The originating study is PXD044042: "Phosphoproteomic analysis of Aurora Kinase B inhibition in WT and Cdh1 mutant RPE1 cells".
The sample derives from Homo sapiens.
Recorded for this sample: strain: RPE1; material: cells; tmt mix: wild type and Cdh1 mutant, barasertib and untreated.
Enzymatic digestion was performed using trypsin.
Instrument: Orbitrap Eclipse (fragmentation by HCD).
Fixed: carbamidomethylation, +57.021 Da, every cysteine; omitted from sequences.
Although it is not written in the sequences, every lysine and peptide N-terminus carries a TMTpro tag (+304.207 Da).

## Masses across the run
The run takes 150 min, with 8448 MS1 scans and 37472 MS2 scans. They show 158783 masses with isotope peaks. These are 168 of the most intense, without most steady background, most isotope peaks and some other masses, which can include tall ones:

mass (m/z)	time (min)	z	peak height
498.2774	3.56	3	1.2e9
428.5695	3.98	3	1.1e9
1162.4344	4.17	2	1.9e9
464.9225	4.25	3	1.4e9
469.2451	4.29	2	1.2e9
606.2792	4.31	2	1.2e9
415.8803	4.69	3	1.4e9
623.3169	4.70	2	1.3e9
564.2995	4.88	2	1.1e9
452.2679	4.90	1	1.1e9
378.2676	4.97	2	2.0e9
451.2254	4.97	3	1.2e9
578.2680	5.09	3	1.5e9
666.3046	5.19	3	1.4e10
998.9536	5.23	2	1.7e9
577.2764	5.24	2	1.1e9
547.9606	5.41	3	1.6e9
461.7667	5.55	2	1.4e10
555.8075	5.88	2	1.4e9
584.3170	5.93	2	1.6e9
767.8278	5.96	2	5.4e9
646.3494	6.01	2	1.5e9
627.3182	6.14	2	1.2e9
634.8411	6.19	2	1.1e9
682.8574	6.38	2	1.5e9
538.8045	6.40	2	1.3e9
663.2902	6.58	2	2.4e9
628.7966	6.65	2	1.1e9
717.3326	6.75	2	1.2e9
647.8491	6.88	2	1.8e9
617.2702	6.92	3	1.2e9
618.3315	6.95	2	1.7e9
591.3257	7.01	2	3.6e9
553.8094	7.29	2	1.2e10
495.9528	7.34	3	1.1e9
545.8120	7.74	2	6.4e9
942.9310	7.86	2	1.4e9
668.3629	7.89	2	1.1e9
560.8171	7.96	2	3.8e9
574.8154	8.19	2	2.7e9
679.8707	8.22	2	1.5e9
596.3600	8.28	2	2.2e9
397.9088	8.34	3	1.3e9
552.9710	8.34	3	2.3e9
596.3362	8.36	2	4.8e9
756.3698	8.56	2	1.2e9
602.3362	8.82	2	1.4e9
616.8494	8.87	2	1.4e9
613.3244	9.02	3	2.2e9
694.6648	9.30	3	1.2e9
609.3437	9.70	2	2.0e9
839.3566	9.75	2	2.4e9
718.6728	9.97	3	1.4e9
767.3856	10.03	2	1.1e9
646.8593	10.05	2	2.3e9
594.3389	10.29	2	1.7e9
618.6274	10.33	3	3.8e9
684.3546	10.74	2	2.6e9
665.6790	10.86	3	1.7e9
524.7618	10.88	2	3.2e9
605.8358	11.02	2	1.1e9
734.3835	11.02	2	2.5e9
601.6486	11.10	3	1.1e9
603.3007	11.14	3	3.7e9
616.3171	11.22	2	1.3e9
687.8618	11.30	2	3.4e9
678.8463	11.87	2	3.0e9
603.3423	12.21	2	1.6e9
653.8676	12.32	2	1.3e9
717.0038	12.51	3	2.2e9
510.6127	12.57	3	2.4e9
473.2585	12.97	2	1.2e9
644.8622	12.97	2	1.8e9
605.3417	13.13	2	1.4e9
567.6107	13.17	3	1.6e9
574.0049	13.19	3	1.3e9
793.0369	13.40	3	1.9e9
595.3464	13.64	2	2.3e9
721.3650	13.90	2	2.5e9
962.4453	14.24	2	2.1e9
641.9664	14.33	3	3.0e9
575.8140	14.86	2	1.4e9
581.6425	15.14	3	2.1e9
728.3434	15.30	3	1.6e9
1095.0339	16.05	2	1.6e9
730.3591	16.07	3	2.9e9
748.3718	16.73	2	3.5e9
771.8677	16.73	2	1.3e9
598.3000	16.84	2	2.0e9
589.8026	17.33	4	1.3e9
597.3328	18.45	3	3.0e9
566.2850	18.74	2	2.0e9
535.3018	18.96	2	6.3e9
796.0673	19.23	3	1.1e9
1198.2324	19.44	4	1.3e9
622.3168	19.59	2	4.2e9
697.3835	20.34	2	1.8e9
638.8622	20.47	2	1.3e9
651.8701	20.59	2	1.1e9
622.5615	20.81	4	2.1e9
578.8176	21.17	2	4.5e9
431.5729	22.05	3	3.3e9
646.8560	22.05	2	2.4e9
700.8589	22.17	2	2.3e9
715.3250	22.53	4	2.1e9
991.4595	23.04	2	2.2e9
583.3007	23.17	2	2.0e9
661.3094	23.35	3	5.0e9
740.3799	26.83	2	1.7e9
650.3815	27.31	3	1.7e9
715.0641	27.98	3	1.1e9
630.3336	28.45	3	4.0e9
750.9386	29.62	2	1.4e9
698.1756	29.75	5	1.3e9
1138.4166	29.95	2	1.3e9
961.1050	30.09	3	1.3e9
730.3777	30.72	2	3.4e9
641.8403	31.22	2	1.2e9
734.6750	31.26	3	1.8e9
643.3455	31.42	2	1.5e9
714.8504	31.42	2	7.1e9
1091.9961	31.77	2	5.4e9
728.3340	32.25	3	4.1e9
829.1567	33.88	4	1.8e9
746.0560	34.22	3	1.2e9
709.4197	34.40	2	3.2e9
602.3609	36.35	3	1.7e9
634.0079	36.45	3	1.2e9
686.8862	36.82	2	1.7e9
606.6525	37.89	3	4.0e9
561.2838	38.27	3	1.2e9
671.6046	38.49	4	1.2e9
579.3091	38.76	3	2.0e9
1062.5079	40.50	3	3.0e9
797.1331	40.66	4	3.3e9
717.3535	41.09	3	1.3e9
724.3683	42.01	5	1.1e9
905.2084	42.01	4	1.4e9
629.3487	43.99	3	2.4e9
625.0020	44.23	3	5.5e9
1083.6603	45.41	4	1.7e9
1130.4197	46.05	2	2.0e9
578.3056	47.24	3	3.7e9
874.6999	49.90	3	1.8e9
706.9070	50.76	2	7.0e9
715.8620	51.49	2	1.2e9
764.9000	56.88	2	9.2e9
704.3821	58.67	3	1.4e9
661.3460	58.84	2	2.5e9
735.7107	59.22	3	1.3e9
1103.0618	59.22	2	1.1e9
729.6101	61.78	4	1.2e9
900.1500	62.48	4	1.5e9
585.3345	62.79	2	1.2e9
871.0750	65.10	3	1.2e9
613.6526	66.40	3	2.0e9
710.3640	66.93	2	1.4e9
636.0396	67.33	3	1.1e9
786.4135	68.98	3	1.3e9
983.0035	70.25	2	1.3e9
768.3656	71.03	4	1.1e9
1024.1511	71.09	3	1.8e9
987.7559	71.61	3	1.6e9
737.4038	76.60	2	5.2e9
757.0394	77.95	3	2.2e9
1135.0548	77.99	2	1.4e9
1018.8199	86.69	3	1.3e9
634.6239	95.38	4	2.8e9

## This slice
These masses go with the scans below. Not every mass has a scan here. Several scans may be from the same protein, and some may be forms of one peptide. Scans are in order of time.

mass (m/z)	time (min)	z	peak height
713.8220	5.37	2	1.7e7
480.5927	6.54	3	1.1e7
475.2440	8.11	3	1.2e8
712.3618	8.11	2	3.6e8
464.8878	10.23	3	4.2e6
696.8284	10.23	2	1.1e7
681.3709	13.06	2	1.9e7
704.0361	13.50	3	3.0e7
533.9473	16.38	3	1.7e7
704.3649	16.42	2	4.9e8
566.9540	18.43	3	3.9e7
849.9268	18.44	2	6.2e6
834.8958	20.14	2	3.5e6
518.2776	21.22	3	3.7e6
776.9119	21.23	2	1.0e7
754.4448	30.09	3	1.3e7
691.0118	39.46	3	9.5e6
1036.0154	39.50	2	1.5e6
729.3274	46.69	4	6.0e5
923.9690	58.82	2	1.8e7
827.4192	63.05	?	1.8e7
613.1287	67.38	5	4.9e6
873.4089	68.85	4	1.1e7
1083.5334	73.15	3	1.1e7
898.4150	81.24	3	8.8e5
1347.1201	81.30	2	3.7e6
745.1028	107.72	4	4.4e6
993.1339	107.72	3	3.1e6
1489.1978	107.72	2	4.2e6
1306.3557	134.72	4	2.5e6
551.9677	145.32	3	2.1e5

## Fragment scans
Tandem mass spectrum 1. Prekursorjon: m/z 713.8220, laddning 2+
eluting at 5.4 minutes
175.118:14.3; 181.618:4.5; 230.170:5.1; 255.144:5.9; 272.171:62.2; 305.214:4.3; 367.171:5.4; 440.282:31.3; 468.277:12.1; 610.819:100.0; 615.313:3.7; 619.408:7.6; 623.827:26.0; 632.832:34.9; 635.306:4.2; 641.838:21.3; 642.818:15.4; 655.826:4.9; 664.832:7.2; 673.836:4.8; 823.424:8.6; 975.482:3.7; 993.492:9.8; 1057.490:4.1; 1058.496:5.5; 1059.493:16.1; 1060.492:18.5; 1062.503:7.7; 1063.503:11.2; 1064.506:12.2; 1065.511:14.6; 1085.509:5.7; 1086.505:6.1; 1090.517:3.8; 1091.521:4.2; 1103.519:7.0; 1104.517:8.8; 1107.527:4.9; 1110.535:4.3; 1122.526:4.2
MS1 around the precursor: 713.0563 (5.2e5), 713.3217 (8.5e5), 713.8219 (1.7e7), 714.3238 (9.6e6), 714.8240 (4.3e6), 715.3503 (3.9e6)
Peptide: YM[Oxidation]SGQTS[Phospho]PR
Certainty: high
Competing matches: YM[Oxidation]S[Phospho]GQTSPR (very low)
Localization is not certain.
Protein: Rab5 GDP/GTP exchange factor (RABGEF1, Q9UJ41)
Annotated peaks (first sequence):
y1: 175.118
y2-NH3: 255.144
y2: 272.171
cleaved tag: 305.214
a1: 440.282
b1: 468.277
b2: 615.313
precursor-H3PO4^2: 664.832
b5-CH4SO: 823.424
b7-H3PO4: 1057.490

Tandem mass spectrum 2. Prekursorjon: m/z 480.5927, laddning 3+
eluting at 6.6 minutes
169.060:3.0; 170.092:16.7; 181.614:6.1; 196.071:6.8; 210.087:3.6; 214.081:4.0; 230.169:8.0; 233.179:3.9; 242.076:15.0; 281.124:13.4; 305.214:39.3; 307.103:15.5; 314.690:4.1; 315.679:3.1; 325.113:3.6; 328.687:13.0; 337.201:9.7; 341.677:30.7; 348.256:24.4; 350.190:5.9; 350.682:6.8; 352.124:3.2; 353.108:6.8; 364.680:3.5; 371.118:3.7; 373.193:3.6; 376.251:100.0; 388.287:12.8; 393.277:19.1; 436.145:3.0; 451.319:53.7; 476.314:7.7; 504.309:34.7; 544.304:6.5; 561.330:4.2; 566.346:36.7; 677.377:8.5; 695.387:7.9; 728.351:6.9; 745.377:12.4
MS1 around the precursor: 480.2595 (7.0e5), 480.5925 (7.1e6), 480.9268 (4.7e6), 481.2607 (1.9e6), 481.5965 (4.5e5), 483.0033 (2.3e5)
Peptide: HSSEEDK
Certainty: high
Protein: Serine/threonine-protein kinase PRP4 homolog (PRP4K, Q13523)
Annotated peaks:
cleaved tag: 305.214
b4^2: 373.193
y1: 451.319
y2: 566.346
y3-H2O: 677.377
y3: 695.387
b4: 745.377

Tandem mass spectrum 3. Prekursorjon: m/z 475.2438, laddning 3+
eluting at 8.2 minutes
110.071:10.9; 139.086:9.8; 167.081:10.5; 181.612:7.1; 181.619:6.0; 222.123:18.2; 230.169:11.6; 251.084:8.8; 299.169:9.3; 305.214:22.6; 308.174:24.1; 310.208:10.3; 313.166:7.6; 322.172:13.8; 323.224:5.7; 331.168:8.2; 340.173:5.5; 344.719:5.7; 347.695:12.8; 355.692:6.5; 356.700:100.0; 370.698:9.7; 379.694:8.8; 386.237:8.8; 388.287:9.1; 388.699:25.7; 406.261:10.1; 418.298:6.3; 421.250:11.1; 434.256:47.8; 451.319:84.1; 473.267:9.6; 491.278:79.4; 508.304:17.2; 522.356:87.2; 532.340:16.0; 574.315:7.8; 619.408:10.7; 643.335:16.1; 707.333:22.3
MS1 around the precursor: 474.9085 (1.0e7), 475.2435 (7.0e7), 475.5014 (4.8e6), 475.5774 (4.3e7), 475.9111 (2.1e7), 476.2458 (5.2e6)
Peptide: EGM[Oxidation]S[Phospho]PAK
Certainty: very high
Protein: Serine/threonine-protein kinase PRP4 homolog (PRP4K, Q13523)
Annotated peaks:
cleaved tag: 305.214
y3^2: 310.208
y4-H3PO4^2: 344.719
a1: 406.261
b1: 434.256
y1: 451.319
b2-H2O: 473.267
b2: 491.278
y2: 522.356
b3-CH4SO: 574.315
y3: 619.408
b4-H3PO4: 707.333

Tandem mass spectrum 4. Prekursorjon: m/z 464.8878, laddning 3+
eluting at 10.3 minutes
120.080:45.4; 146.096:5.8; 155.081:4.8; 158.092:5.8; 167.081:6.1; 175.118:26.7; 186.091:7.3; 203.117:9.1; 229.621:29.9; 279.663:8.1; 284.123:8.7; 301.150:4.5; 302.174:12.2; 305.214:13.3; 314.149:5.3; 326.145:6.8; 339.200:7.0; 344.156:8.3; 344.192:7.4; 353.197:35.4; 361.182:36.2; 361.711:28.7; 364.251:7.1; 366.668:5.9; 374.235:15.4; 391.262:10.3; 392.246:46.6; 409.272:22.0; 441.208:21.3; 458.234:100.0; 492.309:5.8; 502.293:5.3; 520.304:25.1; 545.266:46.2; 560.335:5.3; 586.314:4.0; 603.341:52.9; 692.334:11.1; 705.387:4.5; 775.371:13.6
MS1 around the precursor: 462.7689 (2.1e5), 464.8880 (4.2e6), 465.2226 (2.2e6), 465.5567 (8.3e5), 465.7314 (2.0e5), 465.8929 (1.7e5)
Peptide: SQT[Phospho]FSPGER
Certainty: very high
Protein: Protein WWC2 (WWC2, Q6AWC2)
Annotated peaks:
immonium F: 120.080
internal PG: 155.081
y1-NH3: 158.092
y1: 175.118
y4^2: 229.621
internal PGE: 284.123
cleaved tag: 305.214
y3-NH3: 344.156
y3: 361.182
a1: 364.251
b1: 392.246
y4-NH3: 441.208
y4: 458.234
a2: 492.309
b2-H2O: 502.293
b2: 520.304
y5: 545.266
b3-H3PO4: 603.341
y6: 692.334
y7-H3PO4: 775.371

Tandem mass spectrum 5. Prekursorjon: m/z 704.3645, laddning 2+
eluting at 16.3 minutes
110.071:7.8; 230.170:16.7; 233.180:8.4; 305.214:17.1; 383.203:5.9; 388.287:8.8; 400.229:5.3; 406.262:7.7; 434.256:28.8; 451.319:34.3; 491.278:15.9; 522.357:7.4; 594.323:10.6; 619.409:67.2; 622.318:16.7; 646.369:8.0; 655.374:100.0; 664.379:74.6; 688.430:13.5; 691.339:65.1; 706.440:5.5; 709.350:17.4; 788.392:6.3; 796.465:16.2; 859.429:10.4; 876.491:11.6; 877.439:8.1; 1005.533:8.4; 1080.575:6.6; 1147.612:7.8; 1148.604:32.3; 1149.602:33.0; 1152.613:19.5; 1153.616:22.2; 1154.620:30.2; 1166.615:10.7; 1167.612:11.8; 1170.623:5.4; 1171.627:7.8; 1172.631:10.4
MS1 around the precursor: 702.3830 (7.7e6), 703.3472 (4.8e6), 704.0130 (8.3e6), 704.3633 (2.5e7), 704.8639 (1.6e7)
Relative to scan 3, the neutral mass is about 16.00 Da lighter. The peaks in common include scan 3's b1, b2, y1, y2 and y3.
Peptide: EGMS[Phospho]PAK
Certainty: very high
Protein: Serine/threonine-protein kinase PRP4 homolog (PRP4K, Q13523)
Annotated peaks:
cleaved tag: 305.214
a1: 406.262
b1: 434.256
y1: 451.319
b2: 491.278
y2: 522.357
a3: 594.323
y3: 619.409
b3: 622.318
precursor-H3PO4^2: 655.374
y4-H3PO4: 688.430
b4-H3PO4: 691.339
b5-H3PO4: 788.392
b6-H3PO4: 859.429
y6-H3PO4: 876.491

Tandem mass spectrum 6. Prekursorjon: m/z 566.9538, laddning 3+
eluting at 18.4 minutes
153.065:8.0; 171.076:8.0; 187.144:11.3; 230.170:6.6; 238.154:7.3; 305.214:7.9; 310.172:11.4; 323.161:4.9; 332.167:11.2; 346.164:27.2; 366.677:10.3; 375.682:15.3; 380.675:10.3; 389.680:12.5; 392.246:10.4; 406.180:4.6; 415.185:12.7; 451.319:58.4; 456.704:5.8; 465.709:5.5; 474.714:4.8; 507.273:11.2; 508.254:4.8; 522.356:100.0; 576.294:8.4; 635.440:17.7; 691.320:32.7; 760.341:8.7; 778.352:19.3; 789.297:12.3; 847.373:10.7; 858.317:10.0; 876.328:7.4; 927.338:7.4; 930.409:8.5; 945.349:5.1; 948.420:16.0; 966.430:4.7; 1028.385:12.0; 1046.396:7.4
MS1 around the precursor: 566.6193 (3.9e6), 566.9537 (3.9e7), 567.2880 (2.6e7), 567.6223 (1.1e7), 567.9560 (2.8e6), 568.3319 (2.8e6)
Peptide: SDS[Phospho]DSSTLAK
Certainty: very high
Protein: Protein WWC2 (WWC2, Q6AWC2)
Annotated peaks:
cleaved tag: 305.214
b1: 392.246
y1: 451.319
b2: 507.273
y2: 522.356
b3-H3PO4: 576.294
y3: 635.440
b4-H3PO4: 691.320
b5-H3PO4: 778.352
b4: 789.297
b5-H2O: 858.317
b5: 876.328
b6-H2O: 945.349
b7-H3PO4: 966.430
b7-H2O: 1046.396

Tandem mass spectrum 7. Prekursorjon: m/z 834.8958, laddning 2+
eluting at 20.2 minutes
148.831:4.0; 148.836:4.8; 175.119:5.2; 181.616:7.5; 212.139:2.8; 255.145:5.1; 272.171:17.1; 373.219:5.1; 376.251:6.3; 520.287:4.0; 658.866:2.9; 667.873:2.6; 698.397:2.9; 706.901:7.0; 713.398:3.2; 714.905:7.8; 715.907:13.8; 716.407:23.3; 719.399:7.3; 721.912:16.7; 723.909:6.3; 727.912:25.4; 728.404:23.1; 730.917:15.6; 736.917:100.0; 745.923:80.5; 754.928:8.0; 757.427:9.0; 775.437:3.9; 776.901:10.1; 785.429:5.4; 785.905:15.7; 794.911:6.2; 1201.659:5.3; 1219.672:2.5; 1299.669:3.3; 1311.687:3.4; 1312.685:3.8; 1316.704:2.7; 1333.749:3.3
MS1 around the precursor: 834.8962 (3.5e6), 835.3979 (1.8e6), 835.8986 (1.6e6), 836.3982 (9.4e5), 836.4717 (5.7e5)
Peptide: AS[Phospho]SRS[Phospho]PVFTPR
Certainty: low
Competing matches: ASS[Phospho]RS[Phospho]PVFTPR (low)
Localization is not certain.
Protein: Isoform 3 of Guanine nucleotide exchange factor VAV2 (VAV2, P52735-3)
Annotated peaks (first sequence):
y1: 175.119
y2-NH3: 255.145
y2: 272.171
y3: 373.219
b1: 376.251
y4: 520.287
y6-H2O: 698.397
y6: 716.407
y7-H3PO4: 785.429
precursor-H3PO4^2: 785.905

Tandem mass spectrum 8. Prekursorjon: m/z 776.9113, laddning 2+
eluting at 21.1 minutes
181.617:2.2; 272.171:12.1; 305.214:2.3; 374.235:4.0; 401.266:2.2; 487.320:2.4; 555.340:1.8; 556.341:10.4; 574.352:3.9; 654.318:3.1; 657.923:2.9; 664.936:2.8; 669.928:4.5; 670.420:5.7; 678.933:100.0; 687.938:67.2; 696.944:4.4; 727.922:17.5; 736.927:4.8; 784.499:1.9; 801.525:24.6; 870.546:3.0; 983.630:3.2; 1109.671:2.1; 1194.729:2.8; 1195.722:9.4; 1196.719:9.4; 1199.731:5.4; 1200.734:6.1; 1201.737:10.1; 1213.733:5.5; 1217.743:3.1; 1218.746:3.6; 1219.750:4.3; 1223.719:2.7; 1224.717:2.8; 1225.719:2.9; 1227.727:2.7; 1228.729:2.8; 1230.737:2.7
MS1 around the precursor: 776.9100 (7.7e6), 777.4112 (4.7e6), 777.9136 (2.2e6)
Peptide: S[Phospho]LS[Phospho]PKPR
Certainty: high
Protein: Serine/threonine-protein kinase PRP4 homolog (PRP4K, Q13523)
Annotated peaks:
y2: 272.171
cleaved tag: 305.214
y4^2: 401.266
b2-H3PO4: 487.320
b3-H3PO4: 654.318
precursor-H3PO4^2: 727.922
y4-NH3: 784.499
y4: 801.525
y5-H3PO4: 870.546
y6-H3PO4: 983.630

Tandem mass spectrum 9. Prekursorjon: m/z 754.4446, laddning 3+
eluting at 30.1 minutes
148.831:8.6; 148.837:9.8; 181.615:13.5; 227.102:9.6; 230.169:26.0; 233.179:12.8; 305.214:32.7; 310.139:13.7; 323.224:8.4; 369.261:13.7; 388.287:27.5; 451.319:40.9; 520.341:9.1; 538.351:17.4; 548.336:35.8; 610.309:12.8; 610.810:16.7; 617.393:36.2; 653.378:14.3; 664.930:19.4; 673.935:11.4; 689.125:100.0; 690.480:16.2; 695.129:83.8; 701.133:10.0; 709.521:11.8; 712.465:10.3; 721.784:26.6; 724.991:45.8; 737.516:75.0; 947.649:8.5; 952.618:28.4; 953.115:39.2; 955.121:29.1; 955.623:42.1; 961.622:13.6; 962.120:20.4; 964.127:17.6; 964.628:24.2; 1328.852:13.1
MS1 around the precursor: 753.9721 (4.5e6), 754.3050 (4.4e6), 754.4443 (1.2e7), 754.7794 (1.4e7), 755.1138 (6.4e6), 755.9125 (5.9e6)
Peptide: KPIKS[Phospho]PS[Phospho]K
Certainty: very high
Protein: Serine/threonine-protein kinase PRP4 homolog (PRP4K, Q13523)
Annotated peaks:
cleaved tag: 305.214
b1^2: 369.261
y1: 451.319
y2-H3PO4: 520.341
y3-H3PO4: 617.393
b4^2: 690.480
a1: 709.521
precursor-H3PO4^3: 721.784
b5-H3PO4^2: 724.991
b1: 737.516
b3: 947.649

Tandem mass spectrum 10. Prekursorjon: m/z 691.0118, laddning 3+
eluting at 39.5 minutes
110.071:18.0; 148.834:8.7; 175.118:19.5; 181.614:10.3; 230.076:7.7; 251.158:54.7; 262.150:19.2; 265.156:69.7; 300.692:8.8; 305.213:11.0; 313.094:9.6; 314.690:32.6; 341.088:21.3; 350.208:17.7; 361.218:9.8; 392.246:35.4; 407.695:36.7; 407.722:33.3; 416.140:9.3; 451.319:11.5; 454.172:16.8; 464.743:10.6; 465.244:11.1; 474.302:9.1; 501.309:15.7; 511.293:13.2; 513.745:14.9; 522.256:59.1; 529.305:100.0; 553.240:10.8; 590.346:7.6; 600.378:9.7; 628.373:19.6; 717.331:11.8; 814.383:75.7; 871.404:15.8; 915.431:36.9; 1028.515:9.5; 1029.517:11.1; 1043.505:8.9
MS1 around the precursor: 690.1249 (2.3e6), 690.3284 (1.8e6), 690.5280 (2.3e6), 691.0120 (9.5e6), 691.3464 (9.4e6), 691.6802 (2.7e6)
Peptide: SHVADNDITPY[Phospho]LVSR
Certainty: very high
Protein: Serine/threonine-protein kinase PRP4 homolog (PRP4K, Q13523)
Annotated peaks:
immonium H: 110.071
y1: 175.118
internal DN: 230.076
y2: 262.150
b2^2: 265.156
cleaved tag: 305.213
internal PY[Phospho]-CO: 313.094
b3^2: 314.690
internal PY[Phospho]: 341.088
b4^2: 350.208
y3: 361.218
b1: 392.246
y6^2: 407.695
b5^2: 407.722
internal ADND: 416.140
internal PY[Phospho]L: 454.172
b6^2: 464.743
b6^2 13C: 465.244
y4: 474.302
a2: 501.309
b2-H2O: 511.293
b7-NH3^2: 513.745
b7^2: 522.256
b2: 529.305
internal PY[Phospho]LV: 553.240
a3: 600.378
b3: 628.373
y5: 717.331
y6: 814.383
y7: 915.431
y8: 1028.515
y8 13C: 1029.517
b7: 1043.505

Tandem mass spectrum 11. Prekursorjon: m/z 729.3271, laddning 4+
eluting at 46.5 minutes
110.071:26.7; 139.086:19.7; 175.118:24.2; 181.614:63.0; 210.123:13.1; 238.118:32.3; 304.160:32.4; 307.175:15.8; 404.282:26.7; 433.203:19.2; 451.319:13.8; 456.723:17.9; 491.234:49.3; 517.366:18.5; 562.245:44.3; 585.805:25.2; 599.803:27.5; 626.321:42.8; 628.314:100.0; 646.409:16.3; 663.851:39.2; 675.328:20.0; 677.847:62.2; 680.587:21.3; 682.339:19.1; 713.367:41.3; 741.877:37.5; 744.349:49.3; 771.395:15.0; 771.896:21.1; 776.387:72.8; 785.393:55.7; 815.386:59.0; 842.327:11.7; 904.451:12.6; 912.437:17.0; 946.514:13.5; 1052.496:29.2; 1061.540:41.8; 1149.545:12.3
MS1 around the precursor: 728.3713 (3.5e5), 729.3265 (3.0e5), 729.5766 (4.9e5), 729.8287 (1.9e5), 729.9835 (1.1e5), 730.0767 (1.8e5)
Peptide: VLENGEDHGVAGSPAS[Phospho]PAS[Phospho]IEEER
Certainty: moderate
Competing matches: VLENGEDHGVAGS[Phospho]PASPAS[Phospho]IEEER (very low)
Localization is not certain.
Protein: Bromodomain and PHD finger-containing protein 3 (BRPF3, Q9ULD4)
Annotated peaks (first sequence):
immonium H: 110.071
y1: 175.118
y2: 304.160
b1: 404.282
y3: 433.203
y8-H3PO4^2: 456.723
b2: 517.366
y4: 562.245
b8^2: 599.803
b9^2: 628.314
b3: 646.409
y5: 675.328
b10^2: 677.847
b11^2: 713.367
b12^2: 741.877
y6-H3PO4: 744.349
b13-H2O^2: 776.387
b13^2: 785.393
y7-H3PO4: 815.386
y6: 842.327
y8-H3PO4: 912.437
b6: 946.514
b7: 1061.540

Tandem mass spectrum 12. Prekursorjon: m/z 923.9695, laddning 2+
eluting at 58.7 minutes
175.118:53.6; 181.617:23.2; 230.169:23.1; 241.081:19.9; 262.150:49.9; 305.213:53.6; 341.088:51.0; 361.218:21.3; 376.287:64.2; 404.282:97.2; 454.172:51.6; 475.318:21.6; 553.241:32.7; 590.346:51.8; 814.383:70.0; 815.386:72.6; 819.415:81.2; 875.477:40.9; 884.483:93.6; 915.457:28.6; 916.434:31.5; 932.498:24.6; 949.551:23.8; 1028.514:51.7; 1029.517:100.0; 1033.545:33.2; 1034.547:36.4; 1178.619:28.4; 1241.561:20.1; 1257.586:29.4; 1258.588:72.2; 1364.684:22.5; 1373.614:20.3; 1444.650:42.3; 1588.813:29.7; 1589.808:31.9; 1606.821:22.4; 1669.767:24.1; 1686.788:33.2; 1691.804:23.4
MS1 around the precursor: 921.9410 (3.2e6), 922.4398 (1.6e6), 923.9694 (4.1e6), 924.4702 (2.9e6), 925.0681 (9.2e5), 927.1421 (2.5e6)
Against scan 10, the neutral mass is about 224.09 Da lighter. Recurring here: that scan's y1, y2, y3, y6 and y8. Moved by the same mass: scan 10's b3 to 404.282 (b1 here), b7 to 819.415 (b5 here).
Peptide: VADNDITPY[Phospho]LVSR
Certainty: very high
Protein: Serine/threonine-protein kinase PRP4 homolog (PRP4K, Q13523)
Annotated peaks:
y1: 175.118
y2: 262.150
cleaved tag: 305.213
internal PY[Phospho]: 341.088
y3: 361.218
a1: 376.287
b1: 404.282
internal PY[Phospho]L: 454.172
b2: 475.318
internal PY[Phospho]LV: 553.241
b3: 590.346
y6: 814.383
y6 13C: 815.386
b5: 819.415
precursor-NH3^2: 915.457
b6: 932.498
y8: 1028.514
b7: 1033.545
b7 13C: 1034.547
y10: 1257.586

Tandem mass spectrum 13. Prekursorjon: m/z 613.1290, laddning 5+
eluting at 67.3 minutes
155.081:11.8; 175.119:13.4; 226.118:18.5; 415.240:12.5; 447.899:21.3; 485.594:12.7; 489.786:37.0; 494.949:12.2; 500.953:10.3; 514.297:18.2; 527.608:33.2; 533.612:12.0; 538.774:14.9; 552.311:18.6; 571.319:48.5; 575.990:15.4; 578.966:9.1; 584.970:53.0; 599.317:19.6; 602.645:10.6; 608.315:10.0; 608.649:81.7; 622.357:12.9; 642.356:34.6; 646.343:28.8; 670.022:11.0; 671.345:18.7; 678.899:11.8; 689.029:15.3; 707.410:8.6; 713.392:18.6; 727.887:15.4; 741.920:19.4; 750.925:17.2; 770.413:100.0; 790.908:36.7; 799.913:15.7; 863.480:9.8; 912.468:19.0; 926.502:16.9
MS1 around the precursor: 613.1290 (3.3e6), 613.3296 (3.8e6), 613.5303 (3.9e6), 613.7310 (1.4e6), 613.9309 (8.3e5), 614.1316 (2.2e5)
Peptide: not identified

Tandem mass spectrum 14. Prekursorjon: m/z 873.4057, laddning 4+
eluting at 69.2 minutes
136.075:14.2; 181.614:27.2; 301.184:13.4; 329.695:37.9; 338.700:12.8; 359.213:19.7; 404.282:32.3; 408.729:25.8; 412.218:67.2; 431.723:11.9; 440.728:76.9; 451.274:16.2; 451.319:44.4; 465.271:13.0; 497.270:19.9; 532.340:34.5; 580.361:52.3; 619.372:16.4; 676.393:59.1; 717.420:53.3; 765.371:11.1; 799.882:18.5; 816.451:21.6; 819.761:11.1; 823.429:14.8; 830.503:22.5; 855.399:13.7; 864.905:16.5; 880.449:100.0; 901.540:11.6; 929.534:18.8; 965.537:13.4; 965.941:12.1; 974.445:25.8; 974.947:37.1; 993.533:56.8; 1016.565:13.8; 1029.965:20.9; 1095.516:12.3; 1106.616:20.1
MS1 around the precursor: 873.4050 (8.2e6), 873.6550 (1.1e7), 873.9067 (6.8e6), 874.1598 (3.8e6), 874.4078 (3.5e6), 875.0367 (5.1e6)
Peptide: VQSGM[Oxidation]GLILQGYES[Phospho]GS[Phospho]EEEGEIHEK
Certainty: moderate
Competing matches: VQSGM[Oxidation]GLILQGY[Phospho]ESGS[Phospho]EEEGEIHEK (very low)
Localization is not certain.
Protein: Serine/threonine-protein kinase PRP4 homolog (PRP4K, Q13523)
Annotated peaks (first sequence):
immonium Y: 136.075
y3^2: 359.213
b1: 404.282
y1: 451.319
b2: 532.340
y2: 580.361
b3: 619.372
b4: 676.393
y3: 717.420
y11-H3PO4^2: 765.371
b6-CH4SO: 816.451
b5: 823.429
y4: 830.503
b6: 880.449
b7-CH4SO: 929.534
a7: 965.537
b7: 993.533
y6: 1016.565
b8: 1106.616

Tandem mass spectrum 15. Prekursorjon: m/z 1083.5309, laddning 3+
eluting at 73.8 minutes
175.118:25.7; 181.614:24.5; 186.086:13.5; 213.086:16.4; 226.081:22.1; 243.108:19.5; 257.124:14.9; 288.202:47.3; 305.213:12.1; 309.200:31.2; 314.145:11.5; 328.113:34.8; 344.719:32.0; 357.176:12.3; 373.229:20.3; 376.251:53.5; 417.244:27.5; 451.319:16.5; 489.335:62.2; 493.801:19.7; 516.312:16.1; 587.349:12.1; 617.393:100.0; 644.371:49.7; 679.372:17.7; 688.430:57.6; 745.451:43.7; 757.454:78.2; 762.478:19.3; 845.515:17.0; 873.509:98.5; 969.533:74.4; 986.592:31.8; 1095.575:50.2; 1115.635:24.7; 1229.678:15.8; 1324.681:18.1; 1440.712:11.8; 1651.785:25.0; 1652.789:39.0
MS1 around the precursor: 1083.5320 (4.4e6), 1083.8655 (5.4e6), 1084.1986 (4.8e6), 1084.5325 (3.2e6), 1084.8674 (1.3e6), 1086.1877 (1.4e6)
Peptide: ALQAGQLENQAAPDDTQGS[Phospho]PDLGAVELR
Certainty: very high
Protein: Serine/threonine-protein kinase N1 (PKN1, Q16512)
Annotated peaks:
y1: 175.118
internal GQ: 186.086
internal PD: 213.086
internal NQ: 243.108
internal QAG: 257.124
y2: 288.202
cleaved tag: 305.213
internal NQA: 314.145
internal PDD: 328.113
internal LEN: 357.176
b1: 376.251
y3: 417.244
b2: 489.335
y4: 516.312
y5: 587.349
b3: 617.393
y6: 644.371
b4: 688.430
b5: 745.451
y7: 757.454
a6: 845.515
b6: 873.509
y9: 969.533
b7: 986.592
y11-H3PO4: 1095.575
b8: 1115.635
b9: 1229.678
y13-H3PO4: 1324.681
y16-H3PO4: 1651.785
y16-H3PO4 13C: 1652.789

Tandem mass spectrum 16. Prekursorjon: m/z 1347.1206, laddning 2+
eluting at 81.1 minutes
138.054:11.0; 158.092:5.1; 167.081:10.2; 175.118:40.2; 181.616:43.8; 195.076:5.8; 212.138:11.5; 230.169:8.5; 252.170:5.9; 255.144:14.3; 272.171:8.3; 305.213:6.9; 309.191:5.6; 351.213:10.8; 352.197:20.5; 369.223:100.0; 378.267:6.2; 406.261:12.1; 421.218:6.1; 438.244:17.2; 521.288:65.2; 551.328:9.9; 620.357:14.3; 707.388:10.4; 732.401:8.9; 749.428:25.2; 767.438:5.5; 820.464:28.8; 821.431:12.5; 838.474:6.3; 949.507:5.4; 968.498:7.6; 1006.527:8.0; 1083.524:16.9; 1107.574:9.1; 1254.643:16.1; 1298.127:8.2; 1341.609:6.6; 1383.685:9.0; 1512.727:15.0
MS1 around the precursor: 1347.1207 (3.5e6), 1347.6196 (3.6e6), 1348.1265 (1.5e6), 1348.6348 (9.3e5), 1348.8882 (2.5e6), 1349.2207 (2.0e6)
Peptide: TDVSNFDEEFTGEAPTLS[Phospho]PPR
Certainty: very high
Protein: Serine/threonine-protein kinase N1 (PKN1, Q16512)
Annotated peaks:
y1-NH3: 158.092
y1: 175.118
y2-NH3: 255.144
y2: 272.171
cleaved tag: 305.213
y3-H2O: 351.213
y3-NH3: 352.197
y3: 369.223
a1: 378.267
b1: 406.261
y4-H3PO4: 438.244
b2: 521.288
y5-H3PO4: 551.328
b3: 620.357
b4: 707.388
y7-H3PO4: 749.428
y8-H3PO4: 820.464
b5: 821.431
y9-H3PO4: 949.507
b6: 968.498
y10-H3PO4: 1006.527
b7: 1083.524
y11-H3PO4: 1107.574
y12-H3PO4: 1254.643
precursor-H3PO4^2: 1298.127
b9: 1341.609
y13-H3PO4: 1383.685
y14-H3PO4: 1512.727

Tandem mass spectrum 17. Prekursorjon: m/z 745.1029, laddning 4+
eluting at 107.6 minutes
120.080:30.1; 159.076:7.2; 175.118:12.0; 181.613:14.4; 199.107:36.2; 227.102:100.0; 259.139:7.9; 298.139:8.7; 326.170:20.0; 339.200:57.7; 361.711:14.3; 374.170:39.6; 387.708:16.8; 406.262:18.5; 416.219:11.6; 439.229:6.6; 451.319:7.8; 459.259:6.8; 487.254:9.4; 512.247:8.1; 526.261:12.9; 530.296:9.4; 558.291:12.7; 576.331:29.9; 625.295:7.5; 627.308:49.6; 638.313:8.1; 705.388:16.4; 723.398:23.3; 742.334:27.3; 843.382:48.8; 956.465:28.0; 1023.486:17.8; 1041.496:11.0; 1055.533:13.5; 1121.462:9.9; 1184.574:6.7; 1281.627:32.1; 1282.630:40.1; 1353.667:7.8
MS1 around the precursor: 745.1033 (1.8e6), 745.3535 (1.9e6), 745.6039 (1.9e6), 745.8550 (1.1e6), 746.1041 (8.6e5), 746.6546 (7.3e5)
Peptide: TS[Phospho]TFCGTPEFLAPEVLTDTSYTR
Certainty: low
Competing matches: TST[Phospho]FCGTPEFLAPEVLTDTSYTR (very low)
Localization is not certain.
Protein: Serine/threonine-protein kinase N1 (PKN1, Q16512)
Annotated peaks (first sequence):
immonium F: 120.080
internal GT: 159.076
y1: 175.118
internal TP: 199.107
internal PE: 227.102
y2-NH3: 259.139
internal APE: 298.139
internal PEV: 326.170
internal PEF: 374.170
b1: 406.262
y3: 439.229
internal PEFL: 487.254
y4: 526.261
internal PEFLA: 558.291
b3-H3PO4: 576.331
y5: 627.308
b4-H3PO4: 723.398
y6: 742.334
y7: 843.382
y8: 956.465
b7-H3PO4: 1041.496
y9: 1055.533
b7-H2O: 1121.462
y10: 1184.574
y11: 1281.627
y11 13C: 1282.630

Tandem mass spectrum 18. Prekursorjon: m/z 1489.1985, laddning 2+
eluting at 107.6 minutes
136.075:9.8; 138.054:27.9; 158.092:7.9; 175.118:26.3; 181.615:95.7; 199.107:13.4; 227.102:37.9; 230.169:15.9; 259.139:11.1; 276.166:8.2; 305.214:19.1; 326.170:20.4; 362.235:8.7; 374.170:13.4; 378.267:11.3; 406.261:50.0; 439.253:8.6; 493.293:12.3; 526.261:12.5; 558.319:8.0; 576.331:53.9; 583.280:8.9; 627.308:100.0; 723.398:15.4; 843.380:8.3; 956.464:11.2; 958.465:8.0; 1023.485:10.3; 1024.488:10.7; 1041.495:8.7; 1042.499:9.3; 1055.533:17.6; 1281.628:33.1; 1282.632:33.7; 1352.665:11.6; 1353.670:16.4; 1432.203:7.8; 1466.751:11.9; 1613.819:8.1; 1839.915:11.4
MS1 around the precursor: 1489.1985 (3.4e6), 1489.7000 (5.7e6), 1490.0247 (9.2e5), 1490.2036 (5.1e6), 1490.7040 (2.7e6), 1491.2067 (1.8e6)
Peptide: TSTFCGT[Phospho]PEFLAPEVLTDTSYTR
Certainty: high
Competing matches: TST[Phospho]FCGTPEFLAPEVLTDTSYTR (very low)
Localization is not certain.
Protein: Serine/threonine-protein kinase N1 (PKN1, Q16512)
Annotated peaks (first sequence):
immonium Y: 136.075
y1-NH3: 158.092
y1: 175.118
internal PE-CO: 199.107
internal PE: 227.102
y2-NH3: 259.139
y2: 276.166
cleaved tag: 305.214
internal PEV: 326.170
internal PEF: 374.170
a1: 378.267
b1: 406.261
internal PEVL: 439.253
b2: 493.293
y4: 526.261
b3-H2O: 576.331
y5: 627.308
b4-H2O: 723.398
y7: 843.380
y8: 956.464
b6: 958.465
b7-H3PO4: 1041.495
b7-H3PO4 13C: 1042.499
y9: 1055.533
y11: 1281.628
y11 13C: 1282.632
y12: 1352.665
y12 13C: 1353.670

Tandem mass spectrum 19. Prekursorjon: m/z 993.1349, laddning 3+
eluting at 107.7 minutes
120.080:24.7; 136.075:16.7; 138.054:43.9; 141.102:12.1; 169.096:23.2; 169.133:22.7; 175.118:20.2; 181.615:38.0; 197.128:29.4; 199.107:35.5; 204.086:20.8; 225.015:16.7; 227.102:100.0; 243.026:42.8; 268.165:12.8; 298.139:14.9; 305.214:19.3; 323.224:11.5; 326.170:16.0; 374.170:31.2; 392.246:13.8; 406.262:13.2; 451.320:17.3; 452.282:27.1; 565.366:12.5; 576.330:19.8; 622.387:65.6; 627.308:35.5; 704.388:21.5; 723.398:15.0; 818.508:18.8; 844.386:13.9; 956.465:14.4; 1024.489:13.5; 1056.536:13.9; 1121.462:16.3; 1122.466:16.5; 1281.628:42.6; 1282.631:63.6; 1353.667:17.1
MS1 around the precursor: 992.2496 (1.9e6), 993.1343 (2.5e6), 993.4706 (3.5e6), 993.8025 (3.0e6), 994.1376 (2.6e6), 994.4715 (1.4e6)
Peptide: TS[Phospho]TFCGTPEFLAPEVLTDTSYTR
Certainty: low
Competing matches: TST[Phospho]FCGTPEFLAPEVLTDTSYTR (very low); TSTFCGT[Phospho]PEFLAPEVLTDTSYTR (very low)
Localization is not certain.
Protein: Serine/threonine-protein kinase N1 (PKN1, Q16512)
Annotated peaks (first sequence):
immonium F: 120.080
immonium Y: 136.075
y1: 175.118
internal APE: 298.139
cleaved tag: 305.214
internal PEV: 326.170
internal PEF: 374.170
b1: 406.262
b3-H3PO4: 576.330
y5: 627.308
b4-H3PO4: 723.398
y8: 956.465
b7-H2O: 1121.462
b7-H2O 13C: 1122.466
y11: 1281.628
y11 13C: 1282.631

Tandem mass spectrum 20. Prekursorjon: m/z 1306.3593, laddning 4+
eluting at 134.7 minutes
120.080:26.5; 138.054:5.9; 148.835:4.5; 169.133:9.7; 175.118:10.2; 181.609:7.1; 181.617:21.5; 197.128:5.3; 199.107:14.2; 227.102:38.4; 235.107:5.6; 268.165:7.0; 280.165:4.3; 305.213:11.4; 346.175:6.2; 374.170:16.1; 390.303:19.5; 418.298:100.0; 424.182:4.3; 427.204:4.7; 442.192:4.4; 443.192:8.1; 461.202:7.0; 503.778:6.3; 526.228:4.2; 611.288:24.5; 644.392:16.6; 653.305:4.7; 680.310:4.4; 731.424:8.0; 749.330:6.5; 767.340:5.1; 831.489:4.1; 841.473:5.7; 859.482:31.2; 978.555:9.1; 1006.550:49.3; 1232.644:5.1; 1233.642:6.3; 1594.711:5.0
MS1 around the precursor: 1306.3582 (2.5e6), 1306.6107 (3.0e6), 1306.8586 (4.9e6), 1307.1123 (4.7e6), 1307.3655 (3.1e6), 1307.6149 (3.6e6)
Peptide: unidentified

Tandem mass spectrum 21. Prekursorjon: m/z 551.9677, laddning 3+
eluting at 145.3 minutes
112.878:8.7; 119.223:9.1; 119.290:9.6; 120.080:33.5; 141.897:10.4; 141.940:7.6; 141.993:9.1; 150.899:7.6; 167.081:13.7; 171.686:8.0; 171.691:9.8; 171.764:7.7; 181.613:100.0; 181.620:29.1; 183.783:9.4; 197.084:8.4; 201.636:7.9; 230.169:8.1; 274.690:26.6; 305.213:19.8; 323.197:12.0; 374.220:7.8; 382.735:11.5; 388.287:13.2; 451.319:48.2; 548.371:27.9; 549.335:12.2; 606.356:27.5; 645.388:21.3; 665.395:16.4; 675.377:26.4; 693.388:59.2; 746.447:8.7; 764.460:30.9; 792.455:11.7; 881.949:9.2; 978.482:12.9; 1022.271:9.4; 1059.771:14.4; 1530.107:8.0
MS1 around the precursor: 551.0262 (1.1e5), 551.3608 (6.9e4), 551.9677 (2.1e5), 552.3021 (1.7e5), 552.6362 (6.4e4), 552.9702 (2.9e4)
Peptide: GT[Phospho]HLPESPK
Certainty: moderate
Competing matches: GTHLPES[Phospho]PK (very low)
Localization is not certain.
Protein: Bromodomain and PHD finger-containing protein 3 (BRPF3, Q9ULD4)
Annotated peaks (first sequence):
y2^2: 274.690
cleaved tag: 305.213
y1: 451.319
y2: 548.371

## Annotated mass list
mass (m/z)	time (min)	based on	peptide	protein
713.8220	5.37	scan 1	YM[Oxidation]SGQTS[Phospho]PR (site uncertain)	RABGEF1
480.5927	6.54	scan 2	HSSEEDK	PRP4K
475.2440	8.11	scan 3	EGM[Oxidation]S[Phospho]PAK	PRP4K
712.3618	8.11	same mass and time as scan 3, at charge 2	EGM[Oxidation]S[Phospho]PAK	PRP4K
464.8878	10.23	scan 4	SQT[Phospho]FSPGER	WWC2
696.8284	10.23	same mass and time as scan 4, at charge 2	SQT[Phospho]FSPGER	WWC2
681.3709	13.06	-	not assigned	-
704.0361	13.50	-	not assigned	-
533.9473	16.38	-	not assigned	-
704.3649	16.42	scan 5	EGMS[Phospho]PAK	PRP4K
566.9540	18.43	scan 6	SDS[Phospho]DSSTLAK	WWC2
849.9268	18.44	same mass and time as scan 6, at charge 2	SDS[Phospho]DSSTLAK	WWC2
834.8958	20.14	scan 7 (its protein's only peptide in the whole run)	AS[Phospho]SRS[Phospho]PVFTPR (site uncertain)	VAV2 (rests on one peptide)
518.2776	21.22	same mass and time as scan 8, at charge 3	S[Phospho]LS[Phospho]PKPR	PRP4K
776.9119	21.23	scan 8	S[Phospho]LS[Phospho]PKPR	PRP4K
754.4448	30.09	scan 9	KPIKS[Phospho]PS[Phospho]K	PRP4K
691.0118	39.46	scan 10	SHVADNDITPY[Phospho]LVSR	PRP4K
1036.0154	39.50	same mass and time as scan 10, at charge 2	SHVADNDITPY[Phospho]LVSR	PRP4K
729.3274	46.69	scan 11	VLENGEDHGVAGSPAS[Phospho]PAS[Phospho]IEEER (site uncertain)	BRPF3
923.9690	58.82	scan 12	VADNDITPY[Phospho]LVSR	PRP4K
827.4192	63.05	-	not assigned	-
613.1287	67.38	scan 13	not assigned	-
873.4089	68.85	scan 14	VQSGM[Oxidation]GLILQGYES[Phospho]GS[Phospho]EEEGEIHEK (site uncertain)	PRP4K
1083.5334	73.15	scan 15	ALQAGQLENQAAPDDTQGS[Phospho]PDLGAVELR	PKN1
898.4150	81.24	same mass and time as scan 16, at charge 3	TDVSNFDEEFTGEAPTLS[Phospho]PPR	PKN1
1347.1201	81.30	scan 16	TDVSNFDEEFTGEAPTLS[Phospho]PPR	PKN1
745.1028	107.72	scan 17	TS[Phospho]TFCGTPEFLAPEVLTDTSYTR (site uncertain)	PKN1
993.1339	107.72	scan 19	TS[Phospho]TFCGTPEFLAPEVLTDTSYTR (site uncertain)	PKN1
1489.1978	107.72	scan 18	TSTFCGT[Phospho]PEFLAPEVLTDTSYTR (site uncertain)	PKN1
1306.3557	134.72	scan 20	not assigned	-
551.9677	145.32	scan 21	GT[Phospho]HLPESPK (site uncertain)	BRPF3

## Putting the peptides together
- Scans 2, 3, 5, 8, 9, 10, 12 and 14: 7 peptides of Serine/threonine-protein kinase PRP4 homolog (PRP4K, Q13523). These scans cover residues 59-65, 90-96, 129-153, 324-331, 354-360 and 839-853 of its 1007 residues.
- Scans 4 and 6: 2 peptides of Protein WWC2 (WWC2, Q6AWC2). These scans cover residues 1002-1010 and 1020-1029 of its 1192 residues.
- Scans 11 and 21: 2 peptides of Bromodomain and PHD finger-containing protein 3 (BRPF3, Q9ULD4). These scans cover residues 707-715 and 947-970 of its 1205 residues.
- Scans 15, 16, 17, 18 and 19: 3 peptides of Serine/threonine-protein kinase N1 (PKN1, Q16512). These scans cover residues 187-214, 772-794 and 899-919 of its 942 residues.